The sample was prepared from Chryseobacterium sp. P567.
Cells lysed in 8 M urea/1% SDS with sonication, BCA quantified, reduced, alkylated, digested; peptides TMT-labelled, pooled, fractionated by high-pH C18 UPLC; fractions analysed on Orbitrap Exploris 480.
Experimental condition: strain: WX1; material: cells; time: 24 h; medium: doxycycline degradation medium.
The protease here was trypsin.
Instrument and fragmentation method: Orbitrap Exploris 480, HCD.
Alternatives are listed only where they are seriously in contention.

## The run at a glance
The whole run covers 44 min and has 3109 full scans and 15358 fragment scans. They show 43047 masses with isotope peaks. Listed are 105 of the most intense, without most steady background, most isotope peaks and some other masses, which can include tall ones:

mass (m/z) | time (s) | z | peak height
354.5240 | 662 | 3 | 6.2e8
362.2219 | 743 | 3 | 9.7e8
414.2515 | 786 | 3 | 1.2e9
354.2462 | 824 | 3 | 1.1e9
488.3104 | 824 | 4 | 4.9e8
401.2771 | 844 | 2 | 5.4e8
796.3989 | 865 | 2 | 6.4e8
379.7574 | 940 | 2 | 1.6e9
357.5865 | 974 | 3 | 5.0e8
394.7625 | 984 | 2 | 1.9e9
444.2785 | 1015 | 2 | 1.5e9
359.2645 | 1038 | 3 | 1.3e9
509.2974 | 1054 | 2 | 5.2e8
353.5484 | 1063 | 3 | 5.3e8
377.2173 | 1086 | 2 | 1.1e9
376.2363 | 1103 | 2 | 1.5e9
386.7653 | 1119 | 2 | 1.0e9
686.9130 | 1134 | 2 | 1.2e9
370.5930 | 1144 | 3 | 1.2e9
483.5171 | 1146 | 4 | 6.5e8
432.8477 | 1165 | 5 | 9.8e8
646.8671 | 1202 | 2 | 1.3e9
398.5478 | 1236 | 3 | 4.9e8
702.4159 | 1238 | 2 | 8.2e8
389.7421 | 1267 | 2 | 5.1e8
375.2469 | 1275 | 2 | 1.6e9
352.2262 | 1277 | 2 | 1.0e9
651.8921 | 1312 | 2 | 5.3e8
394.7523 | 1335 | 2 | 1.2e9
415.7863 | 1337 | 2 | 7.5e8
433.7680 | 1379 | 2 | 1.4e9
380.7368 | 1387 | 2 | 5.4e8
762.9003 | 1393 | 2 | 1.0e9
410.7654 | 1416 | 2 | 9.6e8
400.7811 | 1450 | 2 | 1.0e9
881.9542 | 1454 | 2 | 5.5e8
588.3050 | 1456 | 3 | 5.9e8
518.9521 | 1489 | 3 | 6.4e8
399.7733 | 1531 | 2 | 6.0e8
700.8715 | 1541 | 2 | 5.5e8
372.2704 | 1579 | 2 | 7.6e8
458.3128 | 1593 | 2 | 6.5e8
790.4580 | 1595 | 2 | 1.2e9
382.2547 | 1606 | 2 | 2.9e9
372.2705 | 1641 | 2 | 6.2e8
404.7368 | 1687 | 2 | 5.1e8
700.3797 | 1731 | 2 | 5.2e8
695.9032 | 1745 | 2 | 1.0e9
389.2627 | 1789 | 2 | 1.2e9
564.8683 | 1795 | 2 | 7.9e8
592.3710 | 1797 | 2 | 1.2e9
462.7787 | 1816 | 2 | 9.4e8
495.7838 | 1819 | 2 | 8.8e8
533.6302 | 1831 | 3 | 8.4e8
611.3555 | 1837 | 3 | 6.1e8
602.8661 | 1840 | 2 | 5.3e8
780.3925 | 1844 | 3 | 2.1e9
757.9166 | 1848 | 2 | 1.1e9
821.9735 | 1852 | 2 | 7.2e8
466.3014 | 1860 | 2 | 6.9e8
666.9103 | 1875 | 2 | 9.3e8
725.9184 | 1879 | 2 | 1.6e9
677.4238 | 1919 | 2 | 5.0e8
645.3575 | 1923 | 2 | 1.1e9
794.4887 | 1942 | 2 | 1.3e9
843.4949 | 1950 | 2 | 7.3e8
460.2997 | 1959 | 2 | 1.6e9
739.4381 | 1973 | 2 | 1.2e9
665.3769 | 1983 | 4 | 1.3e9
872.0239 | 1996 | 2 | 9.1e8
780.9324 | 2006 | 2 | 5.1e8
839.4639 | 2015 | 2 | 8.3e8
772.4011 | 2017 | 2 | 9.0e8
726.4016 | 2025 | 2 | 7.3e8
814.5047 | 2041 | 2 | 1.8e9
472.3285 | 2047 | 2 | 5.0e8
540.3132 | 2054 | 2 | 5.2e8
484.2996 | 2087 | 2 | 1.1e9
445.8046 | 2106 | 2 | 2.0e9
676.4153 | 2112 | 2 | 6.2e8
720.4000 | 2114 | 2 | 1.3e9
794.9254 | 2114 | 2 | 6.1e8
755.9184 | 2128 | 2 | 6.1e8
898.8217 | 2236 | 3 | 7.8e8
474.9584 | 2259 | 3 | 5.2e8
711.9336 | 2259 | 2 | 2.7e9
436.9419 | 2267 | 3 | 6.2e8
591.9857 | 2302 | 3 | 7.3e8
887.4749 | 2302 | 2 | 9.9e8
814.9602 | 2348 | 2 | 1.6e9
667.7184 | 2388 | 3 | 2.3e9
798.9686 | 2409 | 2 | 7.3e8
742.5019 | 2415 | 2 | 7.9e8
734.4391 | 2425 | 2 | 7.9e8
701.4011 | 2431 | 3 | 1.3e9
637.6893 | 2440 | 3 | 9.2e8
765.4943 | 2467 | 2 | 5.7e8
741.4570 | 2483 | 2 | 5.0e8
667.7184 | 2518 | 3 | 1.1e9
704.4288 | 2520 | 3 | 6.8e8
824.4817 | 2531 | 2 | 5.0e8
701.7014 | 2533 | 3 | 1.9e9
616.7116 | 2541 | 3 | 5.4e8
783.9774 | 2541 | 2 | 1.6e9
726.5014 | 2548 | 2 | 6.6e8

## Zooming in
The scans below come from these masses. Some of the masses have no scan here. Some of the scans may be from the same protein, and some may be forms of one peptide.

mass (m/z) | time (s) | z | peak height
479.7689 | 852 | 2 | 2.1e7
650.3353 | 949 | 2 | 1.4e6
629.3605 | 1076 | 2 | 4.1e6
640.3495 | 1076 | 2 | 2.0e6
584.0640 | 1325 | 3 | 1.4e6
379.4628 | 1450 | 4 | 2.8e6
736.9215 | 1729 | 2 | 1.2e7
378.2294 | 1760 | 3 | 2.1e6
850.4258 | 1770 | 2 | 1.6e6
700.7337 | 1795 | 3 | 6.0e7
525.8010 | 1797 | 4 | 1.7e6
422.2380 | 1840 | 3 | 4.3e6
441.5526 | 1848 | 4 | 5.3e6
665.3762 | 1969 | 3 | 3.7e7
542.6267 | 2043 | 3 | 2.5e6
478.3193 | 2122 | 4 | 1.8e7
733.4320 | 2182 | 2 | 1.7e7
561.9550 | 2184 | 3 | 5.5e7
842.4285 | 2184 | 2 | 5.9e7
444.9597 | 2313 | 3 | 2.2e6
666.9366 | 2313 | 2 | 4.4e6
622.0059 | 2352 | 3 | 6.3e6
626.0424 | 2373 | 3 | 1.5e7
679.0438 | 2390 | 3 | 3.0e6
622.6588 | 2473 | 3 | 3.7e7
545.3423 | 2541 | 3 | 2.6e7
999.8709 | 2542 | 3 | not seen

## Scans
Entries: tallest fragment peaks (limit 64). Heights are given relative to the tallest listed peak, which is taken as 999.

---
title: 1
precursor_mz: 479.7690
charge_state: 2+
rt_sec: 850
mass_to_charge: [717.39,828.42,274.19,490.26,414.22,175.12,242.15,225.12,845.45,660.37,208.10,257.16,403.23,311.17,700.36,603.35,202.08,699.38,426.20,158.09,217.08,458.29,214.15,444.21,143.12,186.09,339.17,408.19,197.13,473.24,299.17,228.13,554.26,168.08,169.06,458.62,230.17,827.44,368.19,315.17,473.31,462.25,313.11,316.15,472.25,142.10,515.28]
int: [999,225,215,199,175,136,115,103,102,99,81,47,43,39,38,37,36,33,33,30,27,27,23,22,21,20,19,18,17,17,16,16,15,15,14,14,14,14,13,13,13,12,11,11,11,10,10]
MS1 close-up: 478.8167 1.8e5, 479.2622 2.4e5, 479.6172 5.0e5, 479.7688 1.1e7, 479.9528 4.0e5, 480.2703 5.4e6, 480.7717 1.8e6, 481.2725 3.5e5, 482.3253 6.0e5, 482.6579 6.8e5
Peptide call: LQGGLSEVR
Match probability: 99%
Source protein: Beta-ketoadipyl-CoA thiolase (pcaF, A0A411DSJ6, Chryseobacterium indologenes)
Identified fragments: 717.39 -> y7; 828.42 -> y8-17; 274.19 -> y2; 490.26 -> y4; 414.22 -> y8-18(2+); 175.12 -> y1; 242.15 -> b2; 225.12 -> b2-17; 845.45 -> y8; 660.37 -> y6; 257.16 -> y2-17; 403.23 -> y3; 700.36 -> y7-17; 603.35 -> y5; 699.38 -> y7-18; 158.09 -> y1-17; 217.08 -> SE internal; 214.15 -> a2; 186.09 -> QG internal; 339.17 -> b4-17; 473.24 -> y4-17; 299.17 -> b3; 228.13 -> GGL internal; 827.44 -> y8-18; 315.17 -> GGLS internal; 316.15 -> SEV internal; 472.25 -> y4-18

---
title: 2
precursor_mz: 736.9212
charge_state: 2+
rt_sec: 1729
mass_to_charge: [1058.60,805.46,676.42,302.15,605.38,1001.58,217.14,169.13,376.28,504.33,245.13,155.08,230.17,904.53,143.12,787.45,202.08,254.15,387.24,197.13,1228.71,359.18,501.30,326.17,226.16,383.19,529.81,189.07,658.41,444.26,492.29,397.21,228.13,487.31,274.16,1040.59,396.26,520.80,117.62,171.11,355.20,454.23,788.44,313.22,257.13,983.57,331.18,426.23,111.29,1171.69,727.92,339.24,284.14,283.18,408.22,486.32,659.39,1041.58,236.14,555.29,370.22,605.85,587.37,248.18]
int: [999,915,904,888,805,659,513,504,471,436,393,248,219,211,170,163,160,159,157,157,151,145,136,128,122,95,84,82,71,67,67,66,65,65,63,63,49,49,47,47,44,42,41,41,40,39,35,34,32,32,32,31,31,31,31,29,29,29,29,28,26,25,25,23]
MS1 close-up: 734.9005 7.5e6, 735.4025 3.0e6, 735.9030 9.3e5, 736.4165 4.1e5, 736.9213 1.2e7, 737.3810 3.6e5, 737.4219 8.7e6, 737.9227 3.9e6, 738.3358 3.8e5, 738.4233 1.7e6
Peptide call: IMGIGPVEATQK[+229.1629]
Match probability: 99%
Source protein: Beta-ketoadipyl-CoA thiolase (pcaF, A0A411DSJ6, Chryseobacterium indologenes)
Identified fragments: 1058.60 -> y8; 805.46 -> y5; 676.42 -> y4; 302.15 -> b3; 605.38 -> y3; 1001.58 -> y7; 217.14 -> a2; 169.13 -> PV-28 internal; 376.28 -> y1; 504.33 -> y2; 245.13 -> b2; 155.08 -> GP internal; 230.17 -> whole tag; 904.53 -> y6; 143.12 -> GI-28 internal; 787.45 -> y5-18; 254.15 -> GPV internal; 197.13 -> PV internal; 1228.71 -> y10; 359.18 -> MGIG internal; 501.30 -> y7(2+); 326.17 -> PVE internal; 383.19 -> GPVE internal; 529.81 -> y8(2+); 189.07 -> MG internal; 658.41 -> y4-18; 492.29 -> y7-18(2+); 397.21 -> PVEA internal; 228.13 -> GIG internal; 487.31 -> y2-17; 274.16 -> a3; 1040.59 -> y8-18; 520.80 -> y8-18(2+); 171.11 -> GI internal; 788.44 -> y5-17; 983.57 -> y7-18; 1171.69 -> y9; 727.92 -> p-18(2+); 284.14 -> b3-18; 486.32 -> y2-18; 659.39 -> y4-17; 1041.58 -> y8-17; 605.85 -> y10-18(2+); 587.37 -> y3-18

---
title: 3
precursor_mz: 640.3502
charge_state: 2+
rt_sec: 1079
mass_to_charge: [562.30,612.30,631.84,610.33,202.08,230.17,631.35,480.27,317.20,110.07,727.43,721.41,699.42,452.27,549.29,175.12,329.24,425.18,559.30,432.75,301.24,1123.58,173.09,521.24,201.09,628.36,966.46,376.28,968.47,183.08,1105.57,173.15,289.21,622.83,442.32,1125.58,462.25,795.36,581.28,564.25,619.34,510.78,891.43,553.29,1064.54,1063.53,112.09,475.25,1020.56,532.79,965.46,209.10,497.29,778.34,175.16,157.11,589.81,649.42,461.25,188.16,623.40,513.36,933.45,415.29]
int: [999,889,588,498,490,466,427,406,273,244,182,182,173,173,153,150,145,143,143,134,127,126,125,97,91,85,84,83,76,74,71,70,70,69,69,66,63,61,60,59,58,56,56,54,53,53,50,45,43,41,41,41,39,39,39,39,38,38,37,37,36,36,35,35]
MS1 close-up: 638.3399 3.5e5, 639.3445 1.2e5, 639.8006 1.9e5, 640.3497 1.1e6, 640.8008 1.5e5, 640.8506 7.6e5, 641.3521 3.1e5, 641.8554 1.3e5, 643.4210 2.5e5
Peptide call: [+229.1629]-VIAADNNVGR with a sodium ion in place of a proton (+21.982 Da); the site is not settled
Match probability: 55%
Alternatives: another sequence or form 45%
Source protein: 3-phosphoglycerate dehydrogenase (EU348_09225, A0A411DM41, Chryseobacterium indologenes), if the peptide is right
Identified fragments: 631.84 -> p-17(2+); 230.17 -> whole tag; 631.35 -> p-18(2+); 721.41 -> b5; 175.12 -> y1; 329.24 -> b1; 559.30 -> y5; 301.24 -> a1; 442.32 -> b2; 112.09 -> imm R-17; 157.11 -> y1-18; 513.36 -> b3; 933.45 -> y9-18

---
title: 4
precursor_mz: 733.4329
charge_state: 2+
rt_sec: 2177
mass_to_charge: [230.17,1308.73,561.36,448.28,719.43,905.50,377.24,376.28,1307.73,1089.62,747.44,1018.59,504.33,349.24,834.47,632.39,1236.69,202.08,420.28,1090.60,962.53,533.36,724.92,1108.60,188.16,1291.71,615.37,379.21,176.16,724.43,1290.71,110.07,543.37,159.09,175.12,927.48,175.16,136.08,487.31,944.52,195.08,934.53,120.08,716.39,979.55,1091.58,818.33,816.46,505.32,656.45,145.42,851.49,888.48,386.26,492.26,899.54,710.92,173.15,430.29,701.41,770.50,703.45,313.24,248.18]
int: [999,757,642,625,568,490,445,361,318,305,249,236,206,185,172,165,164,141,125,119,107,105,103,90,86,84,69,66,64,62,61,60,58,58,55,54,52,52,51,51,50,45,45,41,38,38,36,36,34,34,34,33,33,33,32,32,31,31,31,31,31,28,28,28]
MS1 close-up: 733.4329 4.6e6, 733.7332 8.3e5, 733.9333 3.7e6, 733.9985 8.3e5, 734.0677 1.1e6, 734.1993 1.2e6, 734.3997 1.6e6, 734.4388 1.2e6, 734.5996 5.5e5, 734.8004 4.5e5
Peptide call: [+229.1629]-FALWSQQK[+229.1629]
Match probability: 99%
Source protein: Beta-ketoadipyl-CoA thiolase (pcaF, A0A411DSJ6, Chryseobacterium indologenes)
Identified fragments: 230.17 -> whole tag; 561.36 -> b3; 448.28 -> b2; 719.43 -> y4; 905.50 -> y5; 377.24 -> b1; 376.28 -> y1; 1089.62 -> y7; 747.44 -> b4; 1018.59 -> y6; 504.33 -> y2; 349.24 -> a1; 834.47 -> b5; 632.39 -> y3; 420.28 -> a2; 962.53 -> b6; 533.36 -> a3; 724.92 -> p-17(2+); 615.37 -> y3-17; 724.43 -> p-18(2+); 159.09 -> imm W; 487.31 -> y2-17; 944.52 -> b6-18; 934.53 -> a6; 120.08 -> imm F; 816.46 -> b5-18; 888.48 -> y5-17; 701.41 -> y4-18

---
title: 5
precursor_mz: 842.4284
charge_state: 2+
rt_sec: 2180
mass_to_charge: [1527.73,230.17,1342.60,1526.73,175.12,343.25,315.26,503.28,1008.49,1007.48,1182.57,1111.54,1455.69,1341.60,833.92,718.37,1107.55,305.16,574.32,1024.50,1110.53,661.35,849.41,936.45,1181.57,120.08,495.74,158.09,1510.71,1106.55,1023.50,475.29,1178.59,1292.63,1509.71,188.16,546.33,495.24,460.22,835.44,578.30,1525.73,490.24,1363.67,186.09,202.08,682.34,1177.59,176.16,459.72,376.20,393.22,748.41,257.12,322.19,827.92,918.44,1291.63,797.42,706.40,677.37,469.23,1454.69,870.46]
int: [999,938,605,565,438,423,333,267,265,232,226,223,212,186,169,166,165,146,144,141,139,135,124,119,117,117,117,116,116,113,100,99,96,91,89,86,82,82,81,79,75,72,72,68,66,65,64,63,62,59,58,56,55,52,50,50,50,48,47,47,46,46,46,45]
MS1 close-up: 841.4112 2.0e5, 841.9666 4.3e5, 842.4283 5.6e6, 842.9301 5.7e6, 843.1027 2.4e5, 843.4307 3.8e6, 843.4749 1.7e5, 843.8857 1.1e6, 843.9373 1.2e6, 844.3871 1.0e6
Peptide call: [+229.1629]-LC[+57.0215]ASGMSAVANAFR
Match probability: 99%
Source protein: Beta-ketoadipyl-CoA thiolase (pcaF, A0A411DSJ6, Chryseobacterium indologenes)
Identified fragments: 230.17 -> whole tag; 175.12 -> y1; 343.25 -> b1; 315.26 -> a1; 503.28 -> b2; 1008.49 -> b8 iso1; 1007.48 -> b8; 1341.60 -> y13; 718.37 -> b5; 305.16 -> y2-17; 574.32 -> b3; 1110.53 -> y11; 661.35 -> b4; 849.41 -> b6; 936.45 -> b7; 1181.57 -> y12; 120.08 -> imm F; 158.09 -> y1-17; 1106.55 -> b9; 1023.50 -> y10; 475.29 -> a2; 546.33 -> a3; 835.44 -> y8; 578.30 -> y5; 490.24 -> y4-17; 186.09 -> AN internal; 1177.59 -> b10; 376.20 -> y3-17; 393.22 -> y3; 748.41 -> y7; 257.12 -> ANA internal; 322.19 -> y2; 918.44 -> b7-18; 1291.63 -> b11; 677.37 -> y6

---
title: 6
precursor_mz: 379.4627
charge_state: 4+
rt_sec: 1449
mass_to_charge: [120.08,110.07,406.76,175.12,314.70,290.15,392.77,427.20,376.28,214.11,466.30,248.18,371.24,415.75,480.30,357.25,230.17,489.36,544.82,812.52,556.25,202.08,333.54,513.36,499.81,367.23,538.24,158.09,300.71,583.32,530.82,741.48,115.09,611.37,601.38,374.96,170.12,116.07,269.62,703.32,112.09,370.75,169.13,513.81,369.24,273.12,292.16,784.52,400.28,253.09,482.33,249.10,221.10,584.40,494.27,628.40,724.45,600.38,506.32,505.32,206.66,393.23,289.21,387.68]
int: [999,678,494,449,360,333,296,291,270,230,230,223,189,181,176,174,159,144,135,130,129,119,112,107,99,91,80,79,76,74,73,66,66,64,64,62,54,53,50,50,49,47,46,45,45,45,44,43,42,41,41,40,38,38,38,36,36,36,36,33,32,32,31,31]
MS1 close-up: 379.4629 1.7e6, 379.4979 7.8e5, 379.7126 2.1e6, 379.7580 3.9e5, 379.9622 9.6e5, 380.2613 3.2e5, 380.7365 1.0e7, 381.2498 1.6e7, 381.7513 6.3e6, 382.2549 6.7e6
Peptide call: [+229.1629]-RLELAFEHDR
Match probability: 99%
Source protein: RagB/SusD family nutrient uptake outer membrane protein (EU348_03055, A0A411DIM2, Chryseobacterium indologenes)
Identified fragments: 120.08 -> imm F; 110.07 -> imm H; 406.76 -> b5(2+); 175.12 -> y1; 314.70 -> b3(2+); 290.15 -> y2; 427.20 -> y3; 214.11 -> y3(2+); 371.24 -> b4(2+); 480.30 -> b6(2+); 230.17 -> whole tag; 544.82 -> b7(2+); 812.52 -> b5; 556.25 -> y4; 538.24 -> y4-18; 158.09 -> y1-17; 741.48 -> b4; 611.37 -> b3-17; 374.96 -> p-18(4+); 269.62 -> y4-18(2+); 703.32 -> y5; 112.09 -> imm R-17; 273.12 -> y2-17; 784.52 -> a5; 253.09 -> HD internal; 482.33 -> b2-17; 628.40 -> b3; 724.45 -> b4-17; 387.68 -> y6(2+)

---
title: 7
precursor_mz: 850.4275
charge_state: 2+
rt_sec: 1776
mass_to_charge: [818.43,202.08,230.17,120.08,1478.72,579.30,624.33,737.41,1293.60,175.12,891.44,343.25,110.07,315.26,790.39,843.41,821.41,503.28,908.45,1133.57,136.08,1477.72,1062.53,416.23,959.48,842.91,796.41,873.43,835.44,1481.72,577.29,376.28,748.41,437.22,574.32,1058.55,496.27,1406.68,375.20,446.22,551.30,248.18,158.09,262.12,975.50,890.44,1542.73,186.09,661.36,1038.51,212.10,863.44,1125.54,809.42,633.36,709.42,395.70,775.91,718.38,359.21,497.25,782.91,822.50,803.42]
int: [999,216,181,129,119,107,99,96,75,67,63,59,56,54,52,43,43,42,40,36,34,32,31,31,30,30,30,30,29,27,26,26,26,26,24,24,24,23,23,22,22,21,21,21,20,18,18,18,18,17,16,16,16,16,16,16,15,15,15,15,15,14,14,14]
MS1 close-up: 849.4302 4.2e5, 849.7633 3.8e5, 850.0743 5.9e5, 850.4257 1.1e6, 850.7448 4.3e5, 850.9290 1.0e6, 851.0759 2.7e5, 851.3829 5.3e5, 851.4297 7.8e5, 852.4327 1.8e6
Against scan 5, this peptide measures about 16.00 Da heavier. The peaks in common include that scan's b1, b2, b3, b4, b5, y1, y7 and y8.
Peptide call: [+229.1629]-LC[+57.0215]ASGM[+15.9949]SAVANAFR
Match probability: 99%
Source protein: Beta-ketoadipyl-CoA thiolase (pcaF, A0A411DSJ6, Chryseobacterium indologenes)
Identified fragments: 818.43 -> y8-17; 230.17 -> whole tag; 120.08 -> imm F; 1293.60 -> y13-64; 175.12 -> y1; 343.25 -> b1; 315.26 -> a1; 503.28 -> b2; 1133.57 -> y12-64; 1062.53 -> y11-64; 959.48 -> b8-64; 835.44 -> y8; 748.41 -> y7; 574.32 -> b3; 1058.55 -> b9-64; 158.09 -> y1-17; 975.50 -> y10-64; 186.09 -> AN internal; 661.36 -> b4; 633.36 -> a4; 718.38 -> b5

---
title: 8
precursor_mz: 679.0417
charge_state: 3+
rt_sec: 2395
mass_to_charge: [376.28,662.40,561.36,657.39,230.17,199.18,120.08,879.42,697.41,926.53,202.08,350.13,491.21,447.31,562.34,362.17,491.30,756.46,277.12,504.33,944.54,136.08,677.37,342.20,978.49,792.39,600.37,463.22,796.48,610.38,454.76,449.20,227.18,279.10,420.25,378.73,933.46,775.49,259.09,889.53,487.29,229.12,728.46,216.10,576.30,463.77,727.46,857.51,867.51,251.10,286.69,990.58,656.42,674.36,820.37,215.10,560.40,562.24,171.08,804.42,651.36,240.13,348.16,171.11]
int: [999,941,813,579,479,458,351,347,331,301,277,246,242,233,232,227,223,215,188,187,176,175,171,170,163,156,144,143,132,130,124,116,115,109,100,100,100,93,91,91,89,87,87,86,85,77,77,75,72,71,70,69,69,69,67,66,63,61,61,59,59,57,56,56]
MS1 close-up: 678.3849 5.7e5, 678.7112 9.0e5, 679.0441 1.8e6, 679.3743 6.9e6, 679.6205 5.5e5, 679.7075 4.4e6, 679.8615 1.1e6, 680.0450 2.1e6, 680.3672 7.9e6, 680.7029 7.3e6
Peptide call: [+229.1629]-AWIGVTSIVSDDADK[+229.1629]
Match probability: 99%
Source protein: RagB/SusD family nutrient uptake outer membrane protein (EU348_03055, A0A411DIM2, Chryseobacterium indologenes)
Identified fragments: 376.28 -> y1; 657.39 -> b4; 230.17 -> whole tag; 879.42 -> y6; 926.53 -> b7-18; 562.34 -> y3; 491.30 -> y2; 756.46 -> b5; 944.54 -> b7; 677.37 -> y4; 978.49 -> y7; 792.39 -> y5; 600.37 -> b3; 487.29 -> b2; 728.46 -> a5; 857.51 -> b6

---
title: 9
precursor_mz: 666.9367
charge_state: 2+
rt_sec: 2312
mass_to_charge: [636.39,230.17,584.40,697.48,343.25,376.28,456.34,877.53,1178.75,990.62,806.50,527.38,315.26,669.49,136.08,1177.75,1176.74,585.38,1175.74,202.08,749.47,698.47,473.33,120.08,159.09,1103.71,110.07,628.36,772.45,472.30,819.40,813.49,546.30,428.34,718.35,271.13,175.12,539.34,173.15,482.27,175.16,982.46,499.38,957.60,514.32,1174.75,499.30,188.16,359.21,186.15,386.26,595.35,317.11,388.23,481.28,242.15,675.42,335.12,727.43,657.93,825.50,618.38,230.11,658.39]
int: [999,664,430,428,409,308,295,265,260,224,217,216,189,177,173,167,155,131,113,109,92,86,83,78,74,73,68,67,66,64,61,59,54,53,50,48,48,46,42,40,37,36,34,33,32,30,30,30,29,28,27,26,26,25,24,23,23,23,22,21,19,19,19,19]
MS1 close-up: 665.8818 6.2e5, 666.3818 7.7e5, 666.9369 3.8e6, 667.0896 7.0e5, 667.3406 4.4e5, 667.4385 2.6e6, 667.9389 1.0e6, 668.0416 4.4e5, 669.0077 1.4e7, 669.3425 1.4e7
Peptide call: [+229.1629]-LLAGLPYK[+229.1629]
Match probability: 99%
Source protein: Beta-ketoadipyl-CoA thiolase (pcaF, A0A411DSJ6, Chryseobacterium indologenes)
Identified fragments: 636.39 -> y3; 230.17 -> whole tag; 584.40 -> b4; 697.48 -> b5; 343.25 -> b1; 376.28 -> y1; 456.34 -> b2; 877.53 -> y6; 990.62 -> y7; 806.50 -> y5; 527.38 -> b3; 315.26 -> a1; 669.49 -> a5; 136.08 -> imm Y; 749.47 -> y4; 428.34 -> a2; 539.34 -> y2; 499.38 -> a3; 957.60 -> b7; 242.15 -> LAG internal; 657.93 -> p-18(2+); 618.38 -> y3-18

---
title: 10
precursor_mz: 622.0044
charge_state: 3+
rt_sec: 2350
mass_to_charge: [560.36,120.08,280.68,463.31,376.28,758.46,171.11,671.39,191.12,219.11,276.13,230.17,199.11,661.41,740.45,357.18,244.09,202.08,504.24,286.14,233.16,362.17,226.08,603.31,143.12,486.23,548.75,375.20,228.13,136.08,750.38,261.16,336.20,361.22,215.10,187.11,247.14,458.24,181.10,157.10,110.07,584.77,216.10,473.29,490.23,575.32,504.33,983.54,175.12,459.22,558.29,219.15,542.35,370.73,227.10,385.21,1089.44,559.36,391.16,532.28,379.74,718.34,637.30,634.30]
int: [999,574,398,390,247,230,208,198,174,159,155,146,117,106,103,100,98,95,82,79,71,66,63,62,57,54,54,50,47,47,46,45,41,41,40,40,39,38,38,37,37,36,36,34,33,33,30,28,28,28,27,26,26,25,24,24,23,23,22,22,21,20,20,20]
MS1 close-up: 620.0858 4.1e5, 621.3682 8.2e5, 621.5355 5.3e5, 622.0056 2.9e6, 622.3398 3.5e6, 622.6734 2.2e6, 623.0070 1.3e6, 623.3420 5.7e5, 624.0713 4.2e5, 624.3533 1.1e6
Peptide call: FAGLDVFINEPTPSK[+229.1629]
Match probability: 99%
Source protein: 3-phosphoglycerate dehydrogenase (EU348_09225, A0A411DM41, Chryseobacterium indologenes)
Identified fragments: 560.36 -> y3; 120.08 -> imm F; 280.68 -> y3(2+); 463.31 -> y2; 376.28 -> y1; 758.46 -> y5; 171.11 -> GL internal; 191.12 -> a2; 219.11 -> b2; 276.13 -> b3; 230.17 -> whole tag; 199.11 -> PT internal; 661.41 -> y4; 740.45 -> y5-18; 357.18 -> INE internal; 244.09 -> NE internal; 504.24 -> b5; 286.14 -> GLD internal; 233.16 -> FI-28 internal; 362.17 -> DVF internal; 226.08 -> NE-18 internal; 603.31 -> b6; 143.12 -> GL-28 internal; 486.23 -> b5-18; 375.20 -> FIN internal; 228.13 -> IN internal; 750.38 -> b7; 261.16 -> FI internal; 215.10 -> DV internal; 187.11 -> DV-28 internal; 247.14 -> VF internal; 181.10 -> PT-18 internal; 216.10 -> NE-28 internal; 575.32 -> a6; 983.54 -> y7-18; 219.15 -> VF-28 internal; 542.35 -> y3-18; 370.73 -> y5-18(2+); 227.10 -> EP internal; 385.21 -> GLDV internal; 379.74 -> y5(2+)

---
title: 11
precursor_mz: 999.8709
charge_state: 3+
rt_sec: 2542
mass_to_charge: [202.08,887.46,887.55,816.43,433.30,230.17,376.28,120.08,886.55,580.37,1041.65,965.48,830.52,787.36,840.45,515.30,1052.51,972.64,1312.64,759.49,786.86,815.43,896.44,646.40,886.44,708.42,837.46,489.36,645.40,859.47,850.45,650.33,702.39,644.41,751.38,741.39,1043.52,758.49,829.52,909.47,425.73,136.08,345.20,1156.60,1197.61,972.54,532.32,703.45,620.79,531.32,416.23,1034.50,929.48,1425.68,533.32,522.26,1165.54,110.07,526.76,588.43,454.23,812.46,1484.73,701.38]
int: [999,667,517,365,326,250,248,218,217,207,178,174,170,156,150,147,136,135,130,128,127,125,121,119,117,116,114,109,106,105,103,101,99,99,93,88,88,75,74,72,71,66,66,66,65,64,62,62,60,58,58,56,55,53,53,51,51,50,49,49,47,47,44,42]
Peptide call: [+229.1629]-FYNNQFINVDIETEPLQDVLK[+229.1629]
Match probability: 90%
Source protein: 3-phosphoglycerate dehydrogenase (EU348_09225, A0A411DM41, Chryseobacterium indologenes)
Identified fragments: 230.17 -> whole tag; 376.28 -> y1; 120.08 -> imm F; 1041.65 -> y7; 896.44 -> b5; 489.36 -> y2; 1043.52 -> b6; 136.08 -> imm Y; 1156.60 -> b7; 703.45 -> y4; 588.43 -> y3; 1484.73 -> b10

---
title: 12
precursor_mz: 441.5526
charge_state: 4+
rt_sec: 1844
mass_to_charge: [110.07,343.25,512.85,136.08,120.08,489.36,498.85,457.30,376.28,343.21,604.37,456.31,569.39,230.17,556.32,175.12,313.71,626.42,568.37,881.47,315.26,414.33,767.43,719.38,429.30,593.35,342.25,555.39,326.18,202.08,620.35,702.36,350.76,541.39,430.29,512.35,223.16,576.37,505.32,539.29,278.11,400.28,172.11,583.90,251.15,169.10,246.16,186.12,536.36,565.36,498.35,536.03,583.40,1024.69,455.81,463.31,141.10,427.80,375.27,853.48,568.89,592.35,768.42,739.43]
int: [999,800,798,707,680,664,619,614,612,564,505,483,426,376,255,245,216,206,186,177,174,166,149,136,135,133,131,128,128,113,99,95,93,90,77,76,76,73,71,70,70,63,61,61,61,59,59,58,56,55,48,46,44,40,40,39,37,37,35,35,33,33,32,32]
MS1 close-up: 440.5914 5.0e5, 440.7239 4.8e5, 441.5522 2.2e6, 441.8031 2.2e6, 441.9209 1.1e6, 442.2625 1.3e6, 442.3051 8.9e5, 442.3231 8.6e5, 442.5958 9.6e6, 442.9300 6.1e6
Peptide call: [+229.1629]-LK[+229.1629]PGGIIHLK[+229.1629]
Match probability: 99%
Source protein: tRNA (guanine-N(7)-)-methyltransferase (trmB, A0A411DI25, Chryseobacterium indologenes)
Identified fragments: 110.07 -> imm H; 343.25 -> b1; 512.85 -> b6(2+); 489.36 -> y2; 376.28 -> y1; 456.31 -> b5(2+); 569.39 -> b7(2+); 230.17 -> whole tag; 313.71 -> y3(2+); 626.42 -> y3; 315.26 -> a1; 342.25 -> b2-17(2+); 350.76 -> b2(2+); 223.16 -> IH-28 internal; 251.15 -> IH internal; 1024.69 -> b6; 463.31 -> b9(3+); 427.80 -> b4(2+)

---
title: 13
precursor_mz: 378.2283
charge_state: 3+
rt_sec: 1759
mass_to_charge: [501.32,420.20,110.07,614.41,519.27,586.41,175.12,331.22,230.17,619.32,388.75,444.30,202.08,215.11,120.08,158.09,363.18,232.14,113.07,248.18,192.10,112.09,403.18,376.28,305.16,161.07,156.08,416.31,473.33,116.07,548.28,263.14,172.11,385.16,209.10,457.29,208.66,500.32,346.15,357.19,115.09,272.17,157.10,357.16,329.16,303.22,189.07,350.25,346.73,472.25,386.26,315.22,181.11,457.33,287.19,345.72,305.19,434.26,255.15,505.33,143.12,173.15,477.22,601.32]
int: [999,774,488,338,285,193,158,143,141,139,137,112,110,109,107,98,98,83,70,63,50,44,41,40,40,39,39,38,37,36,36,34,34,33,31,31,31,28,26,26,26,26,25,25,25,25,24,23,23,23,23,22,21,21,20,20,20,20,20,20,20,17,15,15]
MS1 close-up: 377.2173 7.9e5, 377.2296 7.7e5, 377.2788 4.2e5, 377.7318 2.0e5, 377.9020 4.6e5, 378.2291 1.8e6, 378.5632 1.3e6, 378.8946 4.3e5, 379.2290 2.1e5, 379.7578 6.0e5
Peptide call: [+229.1629]-TIGIVGMGR
Match probability: 99%
Source protein: 3-phosphoglycerate dehydrogenase (EU348_09225, A0A411DM41, Chryseobacterium indologenes)
Identified fragments: 501.32 -> b3; 420.20 -> y4; 614.41 -> b4; 519.27 -> y5; 586.41 -> a4; 175.12 -> y1; 331.22 -> b1; 230.17 -> whole tag; 444.30 -> b2; 215.11 -> y2-17; 158.09 -> y1-17; 363.18 -> y3; 232.14 -> y2; 112.09 -> imm R-17; 403.18 -> y4-17; 161.07 -> GM-28 internal; 416.31 -> a2; 473.33 -> a3; 346.15 -> y3-17; 157.10 -> VG internal; 303.22 -> a1; 189.07 -> GM internal

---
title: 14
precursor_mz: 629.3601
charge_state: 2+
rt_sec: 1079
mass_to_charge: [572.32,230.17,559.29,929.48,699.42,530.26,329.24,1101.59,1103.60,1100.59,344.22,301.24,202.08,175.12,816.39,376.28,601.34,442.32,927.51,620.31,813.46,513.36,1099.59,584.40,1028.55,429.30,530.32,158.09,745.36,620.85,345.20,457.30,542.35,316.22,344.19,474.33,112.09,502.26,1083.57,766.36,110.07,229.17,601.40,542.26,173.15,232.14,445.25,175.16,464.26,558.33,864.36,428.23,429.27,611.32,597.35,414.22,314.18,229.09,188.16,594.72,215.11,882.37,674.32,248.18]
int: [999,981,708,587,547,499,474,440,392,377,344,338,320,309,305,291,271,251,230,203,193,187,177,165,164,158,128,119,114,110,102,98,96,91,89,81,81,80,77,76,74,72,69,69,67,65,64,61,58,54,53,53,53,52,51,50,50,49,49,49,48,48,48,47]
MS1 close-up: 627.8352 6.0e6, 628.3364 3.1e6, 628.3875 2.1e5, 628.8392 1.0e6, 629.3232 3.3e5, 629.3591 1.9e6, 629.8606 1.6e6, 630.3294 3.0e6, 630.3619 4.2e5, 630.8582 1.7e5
Peptide call: [+229.1629]-VIAADNNVGR
Match probability: 99%
Source protein: 3-phosphoglycerate dehydrogenase (EU348_09225, A0A411DM41, Chryseobacterium indologenes)
Identified fragments: 230.17 -> whole tag; 559.29 -> y5; 929.48 -> y9; 699.42 -> b5; 329.24 -> b1; 301.24 -> a1; 175.12 -> y1; 816.39 -> y8; 442.32 -> b2; 927.51 -> b7; 813.46 -> b6; 513.36 -> b3; 584.40 -> b4; 158.09 -> y1-17; 745.36 -> y7; 620.85 -> p-17(2+); 112.09 -> imm R-17; 542.26 -> y5-17; 232.14 -> y2; 445.25 -> y4; 428.23 -> y4-17; 314.18 -> y3-17; 215.11 -> y2-17; 674.32 -> y6

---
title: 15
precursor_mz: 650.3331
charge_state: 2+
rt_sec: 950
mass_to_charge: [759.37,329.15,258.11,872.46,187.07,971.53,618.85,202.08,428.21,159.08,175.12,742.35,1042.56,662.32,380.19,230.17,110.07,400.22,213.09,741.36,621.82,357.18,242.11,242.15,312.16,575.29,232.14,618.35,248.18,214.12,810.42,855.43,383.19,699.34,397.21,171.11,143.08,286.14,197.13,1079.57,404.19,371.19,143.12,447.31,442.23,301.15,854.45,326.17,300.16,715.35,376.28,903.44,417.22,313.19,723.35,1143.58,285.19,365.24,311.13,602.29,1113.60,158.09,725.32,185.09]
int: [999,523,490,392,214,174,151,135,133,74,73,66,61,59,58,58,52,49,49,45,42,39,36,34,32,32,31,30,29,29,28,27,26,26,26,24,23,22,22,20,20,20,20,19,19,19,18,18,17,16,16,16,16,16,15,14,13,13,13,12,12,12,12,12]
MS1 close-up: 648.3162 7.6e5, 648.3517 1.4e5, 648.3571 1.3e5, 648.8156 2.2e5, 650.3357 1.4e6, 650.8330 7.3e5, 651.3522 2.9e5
Peptide call: DAAAVLPSGTGGQR
Match probability: 99%
Source protein: RagB/SusD family nutrient uptake outer membrane protein (EU348_03055, A0A411DIM2, Chryseobacterium indologenes)
Identified fragments: 759.37 -> y8; 329.15 -> b4; 258.11 -> b3; 872.46 -> y9; 187.07 -> b2; 971.53 -> y10; 428.21 -> b5; 159.08 -> a2; 175.12 -> y1; 742.35 -> y8-17; 1042.56 -> y11; 662.32 -> y7; 380.19 -> y8(2+); 400.22 -> a5; 741.36 -> y8-18; 242.11 -> PSG internal; 242.15 -> AAV internal; 575.29 -> y6; 214.12 -> AAA internal; 855.43 -> y9-17; 171.11 -> AV internal; 143.08 -> AA internal; 143.12 -> AV-28 internal; 301.15 -> a4; 854.45 -> y9-18; 417.22 -> y4; 313.19 -> AAAV internal; 311.13 -> b4-18; 1113.60 -> y12; 158.09 -> y1-17; 185.09 -> PS internal

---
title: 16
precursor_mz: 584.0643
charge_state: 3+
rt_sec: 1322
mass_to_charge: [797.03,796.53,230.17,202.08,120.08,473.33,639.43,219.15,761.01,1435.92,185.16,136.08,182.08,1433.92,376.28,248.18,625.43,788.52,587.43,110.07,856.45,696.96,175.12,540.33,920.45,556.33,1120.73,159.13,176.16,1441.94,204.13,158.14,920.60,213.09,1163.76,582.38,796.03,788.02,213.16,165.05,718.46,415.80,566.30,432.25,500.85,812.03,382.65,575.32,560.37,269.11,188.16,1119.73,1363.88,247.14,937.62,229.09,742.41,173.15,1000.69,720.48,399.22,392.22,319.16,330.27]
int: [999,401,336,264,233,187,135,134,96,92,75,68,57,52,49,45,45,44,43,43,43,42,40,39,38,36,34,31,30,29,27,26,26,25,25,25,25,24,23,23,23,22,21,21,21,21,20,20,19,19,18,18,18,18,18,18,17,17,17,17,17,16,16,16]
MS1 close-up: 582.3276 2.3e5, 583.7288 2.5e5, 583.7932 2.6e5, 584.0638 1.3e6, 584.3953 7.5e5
Peptide call: [+229.1629]-K[+229.1629]YGLK[+229.1629]PK[+229.1629]
Match probability: 90%
Source protein: Beta-ketoadipyl-CoA thiolase (pcaF, A0A411DSJ6, Chryseobacterium indologenes)
Identified fragments: 230.17 -> whole tag; 473.33 -> y2; 639.43 -> b5(2+); 136.08 -> imm Y; 376.28 -> y1; 587.43 -> b1; 920.60 -> b4; 1163.76 -> y6; 582.38 -> y6(2+); 415.80 -> y3(2+); 500.85 -> y5(2+); 1000.69 -> y5

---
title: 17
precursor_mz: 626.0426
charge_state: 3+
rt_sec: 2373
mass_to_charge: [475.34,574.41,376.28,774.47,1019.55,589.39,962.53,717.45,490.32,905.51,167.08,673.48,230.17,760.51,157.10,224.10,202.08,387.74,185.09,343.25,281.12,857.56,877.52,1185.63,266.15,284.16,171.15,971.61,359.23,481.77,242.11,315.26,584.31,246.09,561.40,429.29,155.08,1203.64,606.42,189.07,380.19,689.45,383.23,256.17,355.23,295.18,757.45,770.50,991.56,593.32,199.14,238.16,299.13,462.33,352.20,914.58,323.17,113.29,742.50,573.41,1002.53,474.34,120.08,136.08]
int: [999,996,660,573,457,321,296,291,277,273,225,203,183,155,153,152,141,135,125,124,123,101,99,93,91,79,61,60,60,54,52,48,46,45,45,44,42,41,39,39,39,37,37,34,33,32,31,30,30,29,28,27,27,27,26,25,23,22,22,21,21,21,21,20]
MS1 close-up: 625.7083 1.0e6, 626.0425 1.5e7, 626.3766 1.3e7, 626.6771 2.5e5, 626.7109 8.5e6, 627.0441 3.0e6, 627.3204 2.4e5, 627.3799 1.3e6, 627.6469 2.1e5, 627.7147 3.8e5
Peptide call: [+229.1629]-LFVQGMGGPSVVVK[+229.1629]
Match probability: 99%
Source protein: DUF4270 family protein (EU348_14990, A0A411DQ15, Chryseobacterium indologenes)
Identified fragments: 475.34 -> y2; 574.41 -> y3; 376.28 -> y1; 774.47 -> b5; 1019.55 -> b8; 589.39 -> b3; 962.53 -> b7; 717.45 -> b4; 490.32 -> b2; 905.51 -> b6; 167.08 -> PS-18 internal; 673.48 -> y4; 230.17 -> whole tag; 760.51 -> y5; 157.10 -> PS-28 internal; 224.10 -> GPS-18 internal; 185.09 -> PS internal; 343.25 -> b1; 857.56 -> y6; 877.52 -> a6; 1185.63 -> b10-18; 266.15 -> PSV-18 internal; 284.16 -> PSV internal; 171.15 -> VV-28 internal; 971.61 -> y8; 242.11 -> GPS internal; 315.26 -> a1; 246.09 -> GMG internal; 561.40 -> a3; 429.29 -> y6(2+); 155.08 -> GP internal; 1203.64 -> b10; 189.07 -> GM internal; 689.45 -> a4; 383.23 -> PSVV internal; 757.45 -> b5-17; 991.56 -> a8; 199.14 -> VV internal; 299.13 -> GGPS internal; 462.33 -> a2; 914.58 -> y7; 742.50 -> y5-18; 1002.53 -> b8-17; 120.08 -> imm F

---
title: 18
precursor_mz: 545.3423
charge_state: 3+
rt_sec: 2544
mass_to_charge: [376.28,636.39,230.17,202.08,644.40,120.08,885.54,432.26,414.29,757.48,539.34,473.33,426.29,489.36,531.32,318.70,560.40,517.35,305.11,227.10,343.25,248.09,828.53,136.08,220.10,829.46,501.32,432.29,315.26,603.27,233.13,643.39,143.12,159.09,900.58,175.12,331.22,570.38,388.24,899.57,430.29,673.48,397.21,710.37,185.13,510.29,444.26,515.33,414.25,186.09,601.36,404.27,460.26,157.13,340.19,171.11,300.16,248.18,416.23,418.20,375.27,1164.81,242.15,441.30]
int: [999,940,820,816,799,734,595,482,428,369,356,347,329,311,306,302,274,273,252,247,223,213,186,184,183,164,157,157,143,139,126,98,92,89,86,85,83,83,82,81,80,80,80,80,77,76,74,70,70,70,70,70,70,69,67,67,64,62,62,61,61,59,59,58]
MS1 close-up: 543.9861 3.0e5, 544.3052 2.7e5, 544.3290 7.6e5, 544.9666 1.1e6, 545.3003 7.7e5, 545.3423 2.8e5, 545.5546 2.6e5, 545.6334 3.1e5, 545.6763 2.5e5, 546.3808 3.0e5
Compared with scan 9, this peptide measures about 301.15 Da heavier. Recurring here: that scan's y1, y2 and y3. Moved by the same mass: that scan's b1 to 644.40 (b4 here), b2 to 757.48 (b5 here), b3 to 828.53 (b6 here), b4 to 885.54 (b7 here).
Peptide call: [+229.1629]-MGLLLAGLPYK[+229.1629]
Match probability: 99%
Source protein: Beta-ketoadipyl-CoA thiolase (pcaF, A0A411DSJ6, Chryseobacterium indologenes)
Identified fragments: 376.28 -> y1; 636.39 -> y3; 230.17 -> whole tag; 644.40 -> b4; 885.54 -> b7; 757.48 -> b5; 539.34 -> y2; 531.32 -> b3; 318.70 -> y3(2+); 828.53 -> b6; 136.08 -> imm Y; 242.15 -> LAG internal

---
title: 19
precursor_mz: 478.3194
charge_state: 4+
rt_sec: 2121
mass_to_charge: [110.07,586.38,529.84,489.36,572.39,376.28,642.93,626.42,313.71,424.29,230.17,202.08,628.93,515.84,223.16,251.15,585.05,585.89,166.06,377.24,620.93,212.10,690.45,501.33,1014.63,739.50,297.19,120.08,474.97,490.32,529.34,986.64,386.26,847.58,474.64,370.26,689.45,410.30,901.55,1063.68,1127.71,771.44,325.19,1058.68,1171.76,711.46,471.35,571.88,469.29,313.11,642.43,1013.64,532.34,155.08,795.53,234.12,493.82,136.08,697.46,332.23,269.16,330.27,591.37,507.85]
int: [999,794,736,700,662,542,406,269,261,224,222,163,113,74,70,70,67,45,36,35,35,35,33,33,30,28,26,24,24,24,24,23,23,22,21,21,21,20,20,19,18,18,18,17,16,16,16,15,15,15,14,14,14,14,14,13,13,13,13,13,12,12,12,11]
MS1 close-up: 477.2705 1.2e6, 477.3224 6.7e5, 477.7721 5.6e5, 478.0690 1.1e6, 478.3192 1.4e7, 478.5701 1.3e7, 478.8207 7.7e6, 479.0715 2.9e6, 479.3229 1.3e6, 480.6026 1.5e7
Against scan 12, this peptide measures about 147.07 Da heavier. Recurring here: that scan's y1, y2, y3 and y3(2+). Shifted by that mass, divided by the ion's charge: that scan's b1 to 490.32 (b2 here), b2(2+) to 424.29 (b3(2+) here), b4(2+) to 501.33 (b5(2+) here), b5(2+) to 529.84 (b6(2+) here), b6 to 1171.76 (b7 here).
Peptide call: [+229.1629]-FLK[+229.1629]PGGIIHLK[+229.1629]
Match probability: 99%
Source protein: tRNA (guanine-N(7)-)-methyltransferase (trmB, A0A411DI25, Chryseobacterium indologenes)
Identified fragments: 110.07 -> imm H; 586.38 -> b7(2+); 529.84 -> b6(2+); 489.36 -> y2; 376.28 -> y1; 642.93 -> b8(2+); 626.42 -> y3; 313.71 -> y3(2+); 424.29 -> b3(2+); 230.17 -> whole tag; 223.16 -> IH-28 internal; 251.15 -> IH internal; 377.24 -> b1; 212.10 -> PGG internal; 501.33 -> b5(2+); 739.50 -> y4; 120.08 -> imm F; 474.97 -> b9(3+) iso1; 490.32 -> b2; 847.58 -> b3; 474.64 -> b9(3+); 370.26 -> y4(2+); 1063.68 -> y8; 325.19 -> PGGI internal; 1058.68 -> b6; 1171.76 -> b7; 711.46 -> b9(2+); 471.35 -> y2-18; 532.34 -> y8(2+); 155.08 -> PG internal

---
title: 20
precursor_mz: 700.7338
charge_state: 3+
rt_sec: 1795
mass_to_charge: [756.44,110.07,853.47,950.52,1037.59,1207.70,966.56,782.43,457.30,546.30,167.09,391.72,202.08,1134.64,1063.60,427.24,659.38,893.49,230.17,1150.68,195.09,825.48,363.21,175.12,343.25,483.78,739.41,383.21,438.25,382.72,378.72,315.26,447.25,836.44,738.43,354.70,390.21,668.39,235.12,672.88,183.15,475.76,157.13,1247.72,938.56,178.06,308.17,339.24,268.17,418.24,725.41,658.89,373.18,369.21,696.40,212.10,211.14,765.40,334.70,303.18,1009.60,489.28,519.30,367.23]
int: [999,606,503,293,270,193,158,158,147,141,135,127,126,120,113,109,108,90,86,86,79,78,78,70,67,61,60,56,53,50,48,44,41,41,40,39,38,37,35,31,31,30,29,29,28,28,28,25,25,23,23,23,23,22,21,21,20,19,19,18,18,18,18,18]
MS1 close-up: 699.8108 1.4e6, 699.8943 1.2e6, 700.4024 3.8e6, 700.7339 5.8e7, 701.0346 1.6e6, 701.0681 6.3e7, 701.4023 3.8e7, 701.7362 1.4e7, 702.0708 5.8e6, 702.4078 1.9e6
Peptide call: [+229.1629]-INPNGGAIAIGHPLGVSGAR
Match probability: 99%
Source protein: Beta-ketoadipyl-CoA thiolase (pcaF, A0A411DSJ6, Chryseobacterium indologenes)
Identified fragments: 756.44 -> y8; 110.07 -> imm H; 853.47 -> b7; 950.52 -> y10; 1037.59 -> b9; 1207.70 -> b11; 966.56 -> b8; 782.43 -> b6; 457.30 -> b2; 546.30 -> y6; 167.09 -> GH-28 internal; 1134.64 -> y12; 1063.60 -> y11; 659.38 -> y7; 893.49 -> y9; 230.17 -> whole tag; 1150.68 -> b10; 195.09 -> GH internal; 825.48 -> a7; 175.12 -> y1; 343.25 -> b1; 739.41 -> y8-17; 438.25 -> y9-18(2+); 378.72 -> y8(2+); 315.26 -> a1; 447.25 -> y9(2+); 836.44 -> b7-17; 738.43 -> y8-18; 390.21 -> y4; 668.39 -> b4; 235.12 -> HP internal; 672.88 -> b12(2+); 183.15 -> PL-28 internal; 475.76 -> y10(2+); 1247.72 -> y13; 938.56 -> a8; 308.17 -> IGH internal; 268.17 -> PLG internal; 725.41 -> b5; 373.18 -> y4-17; 212.10 -> NP internal; 211.14 -> PL internal; 765.40 -> b6-17; 303.18 -> y3; 1009.60 -> a9; 489.28 -> y5; 367.23 -> PLGV internal

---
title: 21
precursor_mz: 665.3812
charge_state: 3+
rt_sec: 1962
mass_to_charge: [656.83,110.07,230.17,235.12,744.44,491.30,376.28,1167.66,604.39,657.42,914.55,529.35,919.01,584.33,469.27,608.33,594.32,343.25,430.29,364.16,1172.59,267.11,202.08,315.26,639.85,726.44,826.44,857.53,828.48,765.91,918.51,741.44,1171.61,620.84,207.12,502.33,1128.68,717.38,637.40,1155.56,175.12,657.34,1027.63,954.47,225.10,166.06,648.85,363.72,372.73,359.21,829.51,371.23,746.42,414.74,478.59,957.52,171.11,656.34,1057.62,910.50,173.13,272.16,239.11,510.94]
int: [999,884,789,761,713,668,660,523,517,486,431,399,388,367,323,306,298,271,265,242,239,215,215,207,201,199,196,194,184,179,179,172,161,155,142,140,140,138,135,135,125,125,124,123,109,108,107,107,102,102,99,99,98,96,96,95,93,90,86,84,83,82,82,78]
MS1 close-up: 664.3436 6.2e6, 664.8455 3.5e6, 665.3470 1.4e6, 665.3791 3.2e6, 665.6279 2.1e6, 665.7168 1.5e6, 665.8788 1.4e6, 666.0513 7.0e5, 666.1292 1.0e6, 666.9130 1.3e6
Peptide call: [+229.1629]-ITVNATIDEEFK[+229.1629]R
Match probability: 85%
Alternatives: another sequence or form 15%
Source protein: tRNA pseudouridine synthase C (EU348_17930, A0A411DRJ8, Chryseobacterium indologenes)
Identified fragments: 230.17 -> whole tag; 657.42 -> b4; 469.27 -> y5(2+); 343.25 -> b1; 315.26 -> a1; 826.44 -> y12(2+); 717.38 -> y10-18(2+); 175.12 -> y1; 829.51 -> b6; 1057.62 -> b8; 910.50 -> b12(2+)

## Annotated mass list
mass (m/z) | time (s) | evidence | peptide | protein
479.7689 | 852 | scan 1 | LQGGLSEVR | pcaF
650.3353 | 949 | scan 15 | DAAAVLPSGTGGQR | RagB/SusD family nutrient uptake outer membrane protein (A0A411DIM2)
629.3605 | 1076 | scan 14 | [+229.1629]-VIAADNNVGR | 3-phosphoglycerate dehydrogenase (A0A411DM41)
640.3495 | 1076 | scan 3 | [+229.1629]-VIAADNNVGR + a sodium ion in place of a proton (+21.982 Da) (site open) (uncertain) | 3-phosphoglycerate dehydrogenase (A0A411DM41), if the peptide is right
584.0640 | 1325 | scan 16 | [+229.1629]-K[+229.1629]YGLK[+229.1629]PK[+229.1629] | pcaF
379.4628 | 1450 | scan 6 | [+229.1629]-RLELAFEHDR | RagB/SusD family nutrient uptake outer membrane protein (A0A411DIM2)
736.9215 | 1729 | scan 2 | IMGIGPVEATQK[+229.1629] | pcaF
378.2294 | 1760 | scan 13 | [+229.1629]-TIGIVGMGR | 3-phosphoglycerate dehydrogenase (A0A411DM41)
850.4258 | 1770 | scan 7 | [+229.1629]-LC[+57.0215]ASGM[+15.9949]SAVANAFR | pcaF
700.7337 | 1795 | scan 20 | [+229.1629]-INPNGGAIAIGHPLGVSGAR | pcaF
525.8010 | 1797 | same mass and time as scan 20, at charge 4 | [+229.1629]-INPNGGAIAIGHPLGVSGAR | pcaF
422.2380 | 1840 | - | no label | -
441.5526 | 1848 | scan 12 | [+229.1629]-LK[+229.1629]PGGIIHLK[+229.1629] | trmB
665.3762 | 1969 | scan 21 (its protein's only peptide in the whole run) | [+229.1629]-ITVNATIDEEFK[+229.1629]R | tRNA pseudouridine synthase C (A0A411DRJ8) (rests on one peptide)
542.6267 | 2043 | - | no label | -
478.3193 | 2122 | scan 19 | [+229.1629]-FLK[+229.1629]PGGIIHLK[+229.1629] | trmB
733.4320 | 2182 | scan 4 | [+229.1629]-FALWSQQK[+229.1629] | pcaF
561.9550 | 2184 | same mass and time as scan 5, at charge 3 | [+229.1629]-LC[+57.0215]ASGMSAVANAFR | pcaF
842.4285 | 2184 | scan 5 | [+229.1629]-LC[+57.0215]ASGMSAVANAFR | pcaF
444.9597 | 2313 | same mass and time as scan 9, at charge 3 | [+229.1629]-LLAGLPYK[+229.1629] | pcaF
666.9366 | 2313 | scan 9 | [+229.1629]-LLAGLPYK[+229.1629] | pcaF
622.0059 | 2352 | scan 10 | FAGLDVFINEPTPSK[+229.1629] | 3-phosphoglycerate dehydrogenase (A0A411DM41)
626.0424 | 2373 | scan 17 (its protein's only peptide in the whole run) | [+229.1629]-LFVQGMGGPSVVVK[+229.1629] | DUF4270 family protein (A0A411DQ15) (rests on one peptide)
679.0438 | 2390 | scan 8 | [+229.1629]-AWIGVTSIVSDDADK[+229.1629] | RagB/SusD family nutrient uptake outer membrane protein (A0A411DIM2)
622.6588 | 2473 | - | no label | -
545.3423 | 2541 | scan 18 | [+229.1629]-MGLLLAGLPYK[+229.1629] | pcaF
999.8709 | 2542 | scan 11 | [+229.1629]-FYNNQFINVDIETEPLQDVLK[+229.1629] | 3-phosphoglycerate dehydrogenase (A0A411DM41)

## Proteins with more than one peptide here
- Scans 1, 2, 4, 5, 7, 9, 16, 18 and 20: 8 peptides of Beta-ketoadipyl-CoA thiolase (pcaF, A0A411DSJ6, Chryseobacterium indologenes). These scans cover residues 17-25, 70-80, 89-102, 184-191, 273-279, 294-305 and 346-365 of its 401 residues.
- Scans 6, 8 and 15: 3 peptides of RagB/SusD family nutrient uptake outer membrane protein (EU348_03055, A0A411DIM2, Chryseobacterium indologenes). These scans cover residues 69-83, 203-216 and 424-433 of its 483 residues.
- Scans 10, 11, 13 and 14: 4 peptides of 3-phosphoglycerate dehydrogenase (EU348_09225, A0A411DM41, Chryseobacterium indologenes). These scans cover residues 148-156, 172-181, 188-208 and 265-279 of its 319 residues. Scan 3 may belong here too.
- Scans 12 and 19: 2 peptides of tRNA (guanine-N(7)-)-methyltransferase (trmB, A0A411DI25, Chryseobacterium indologenes). These scans cover residues 148-158 of its 225 residues.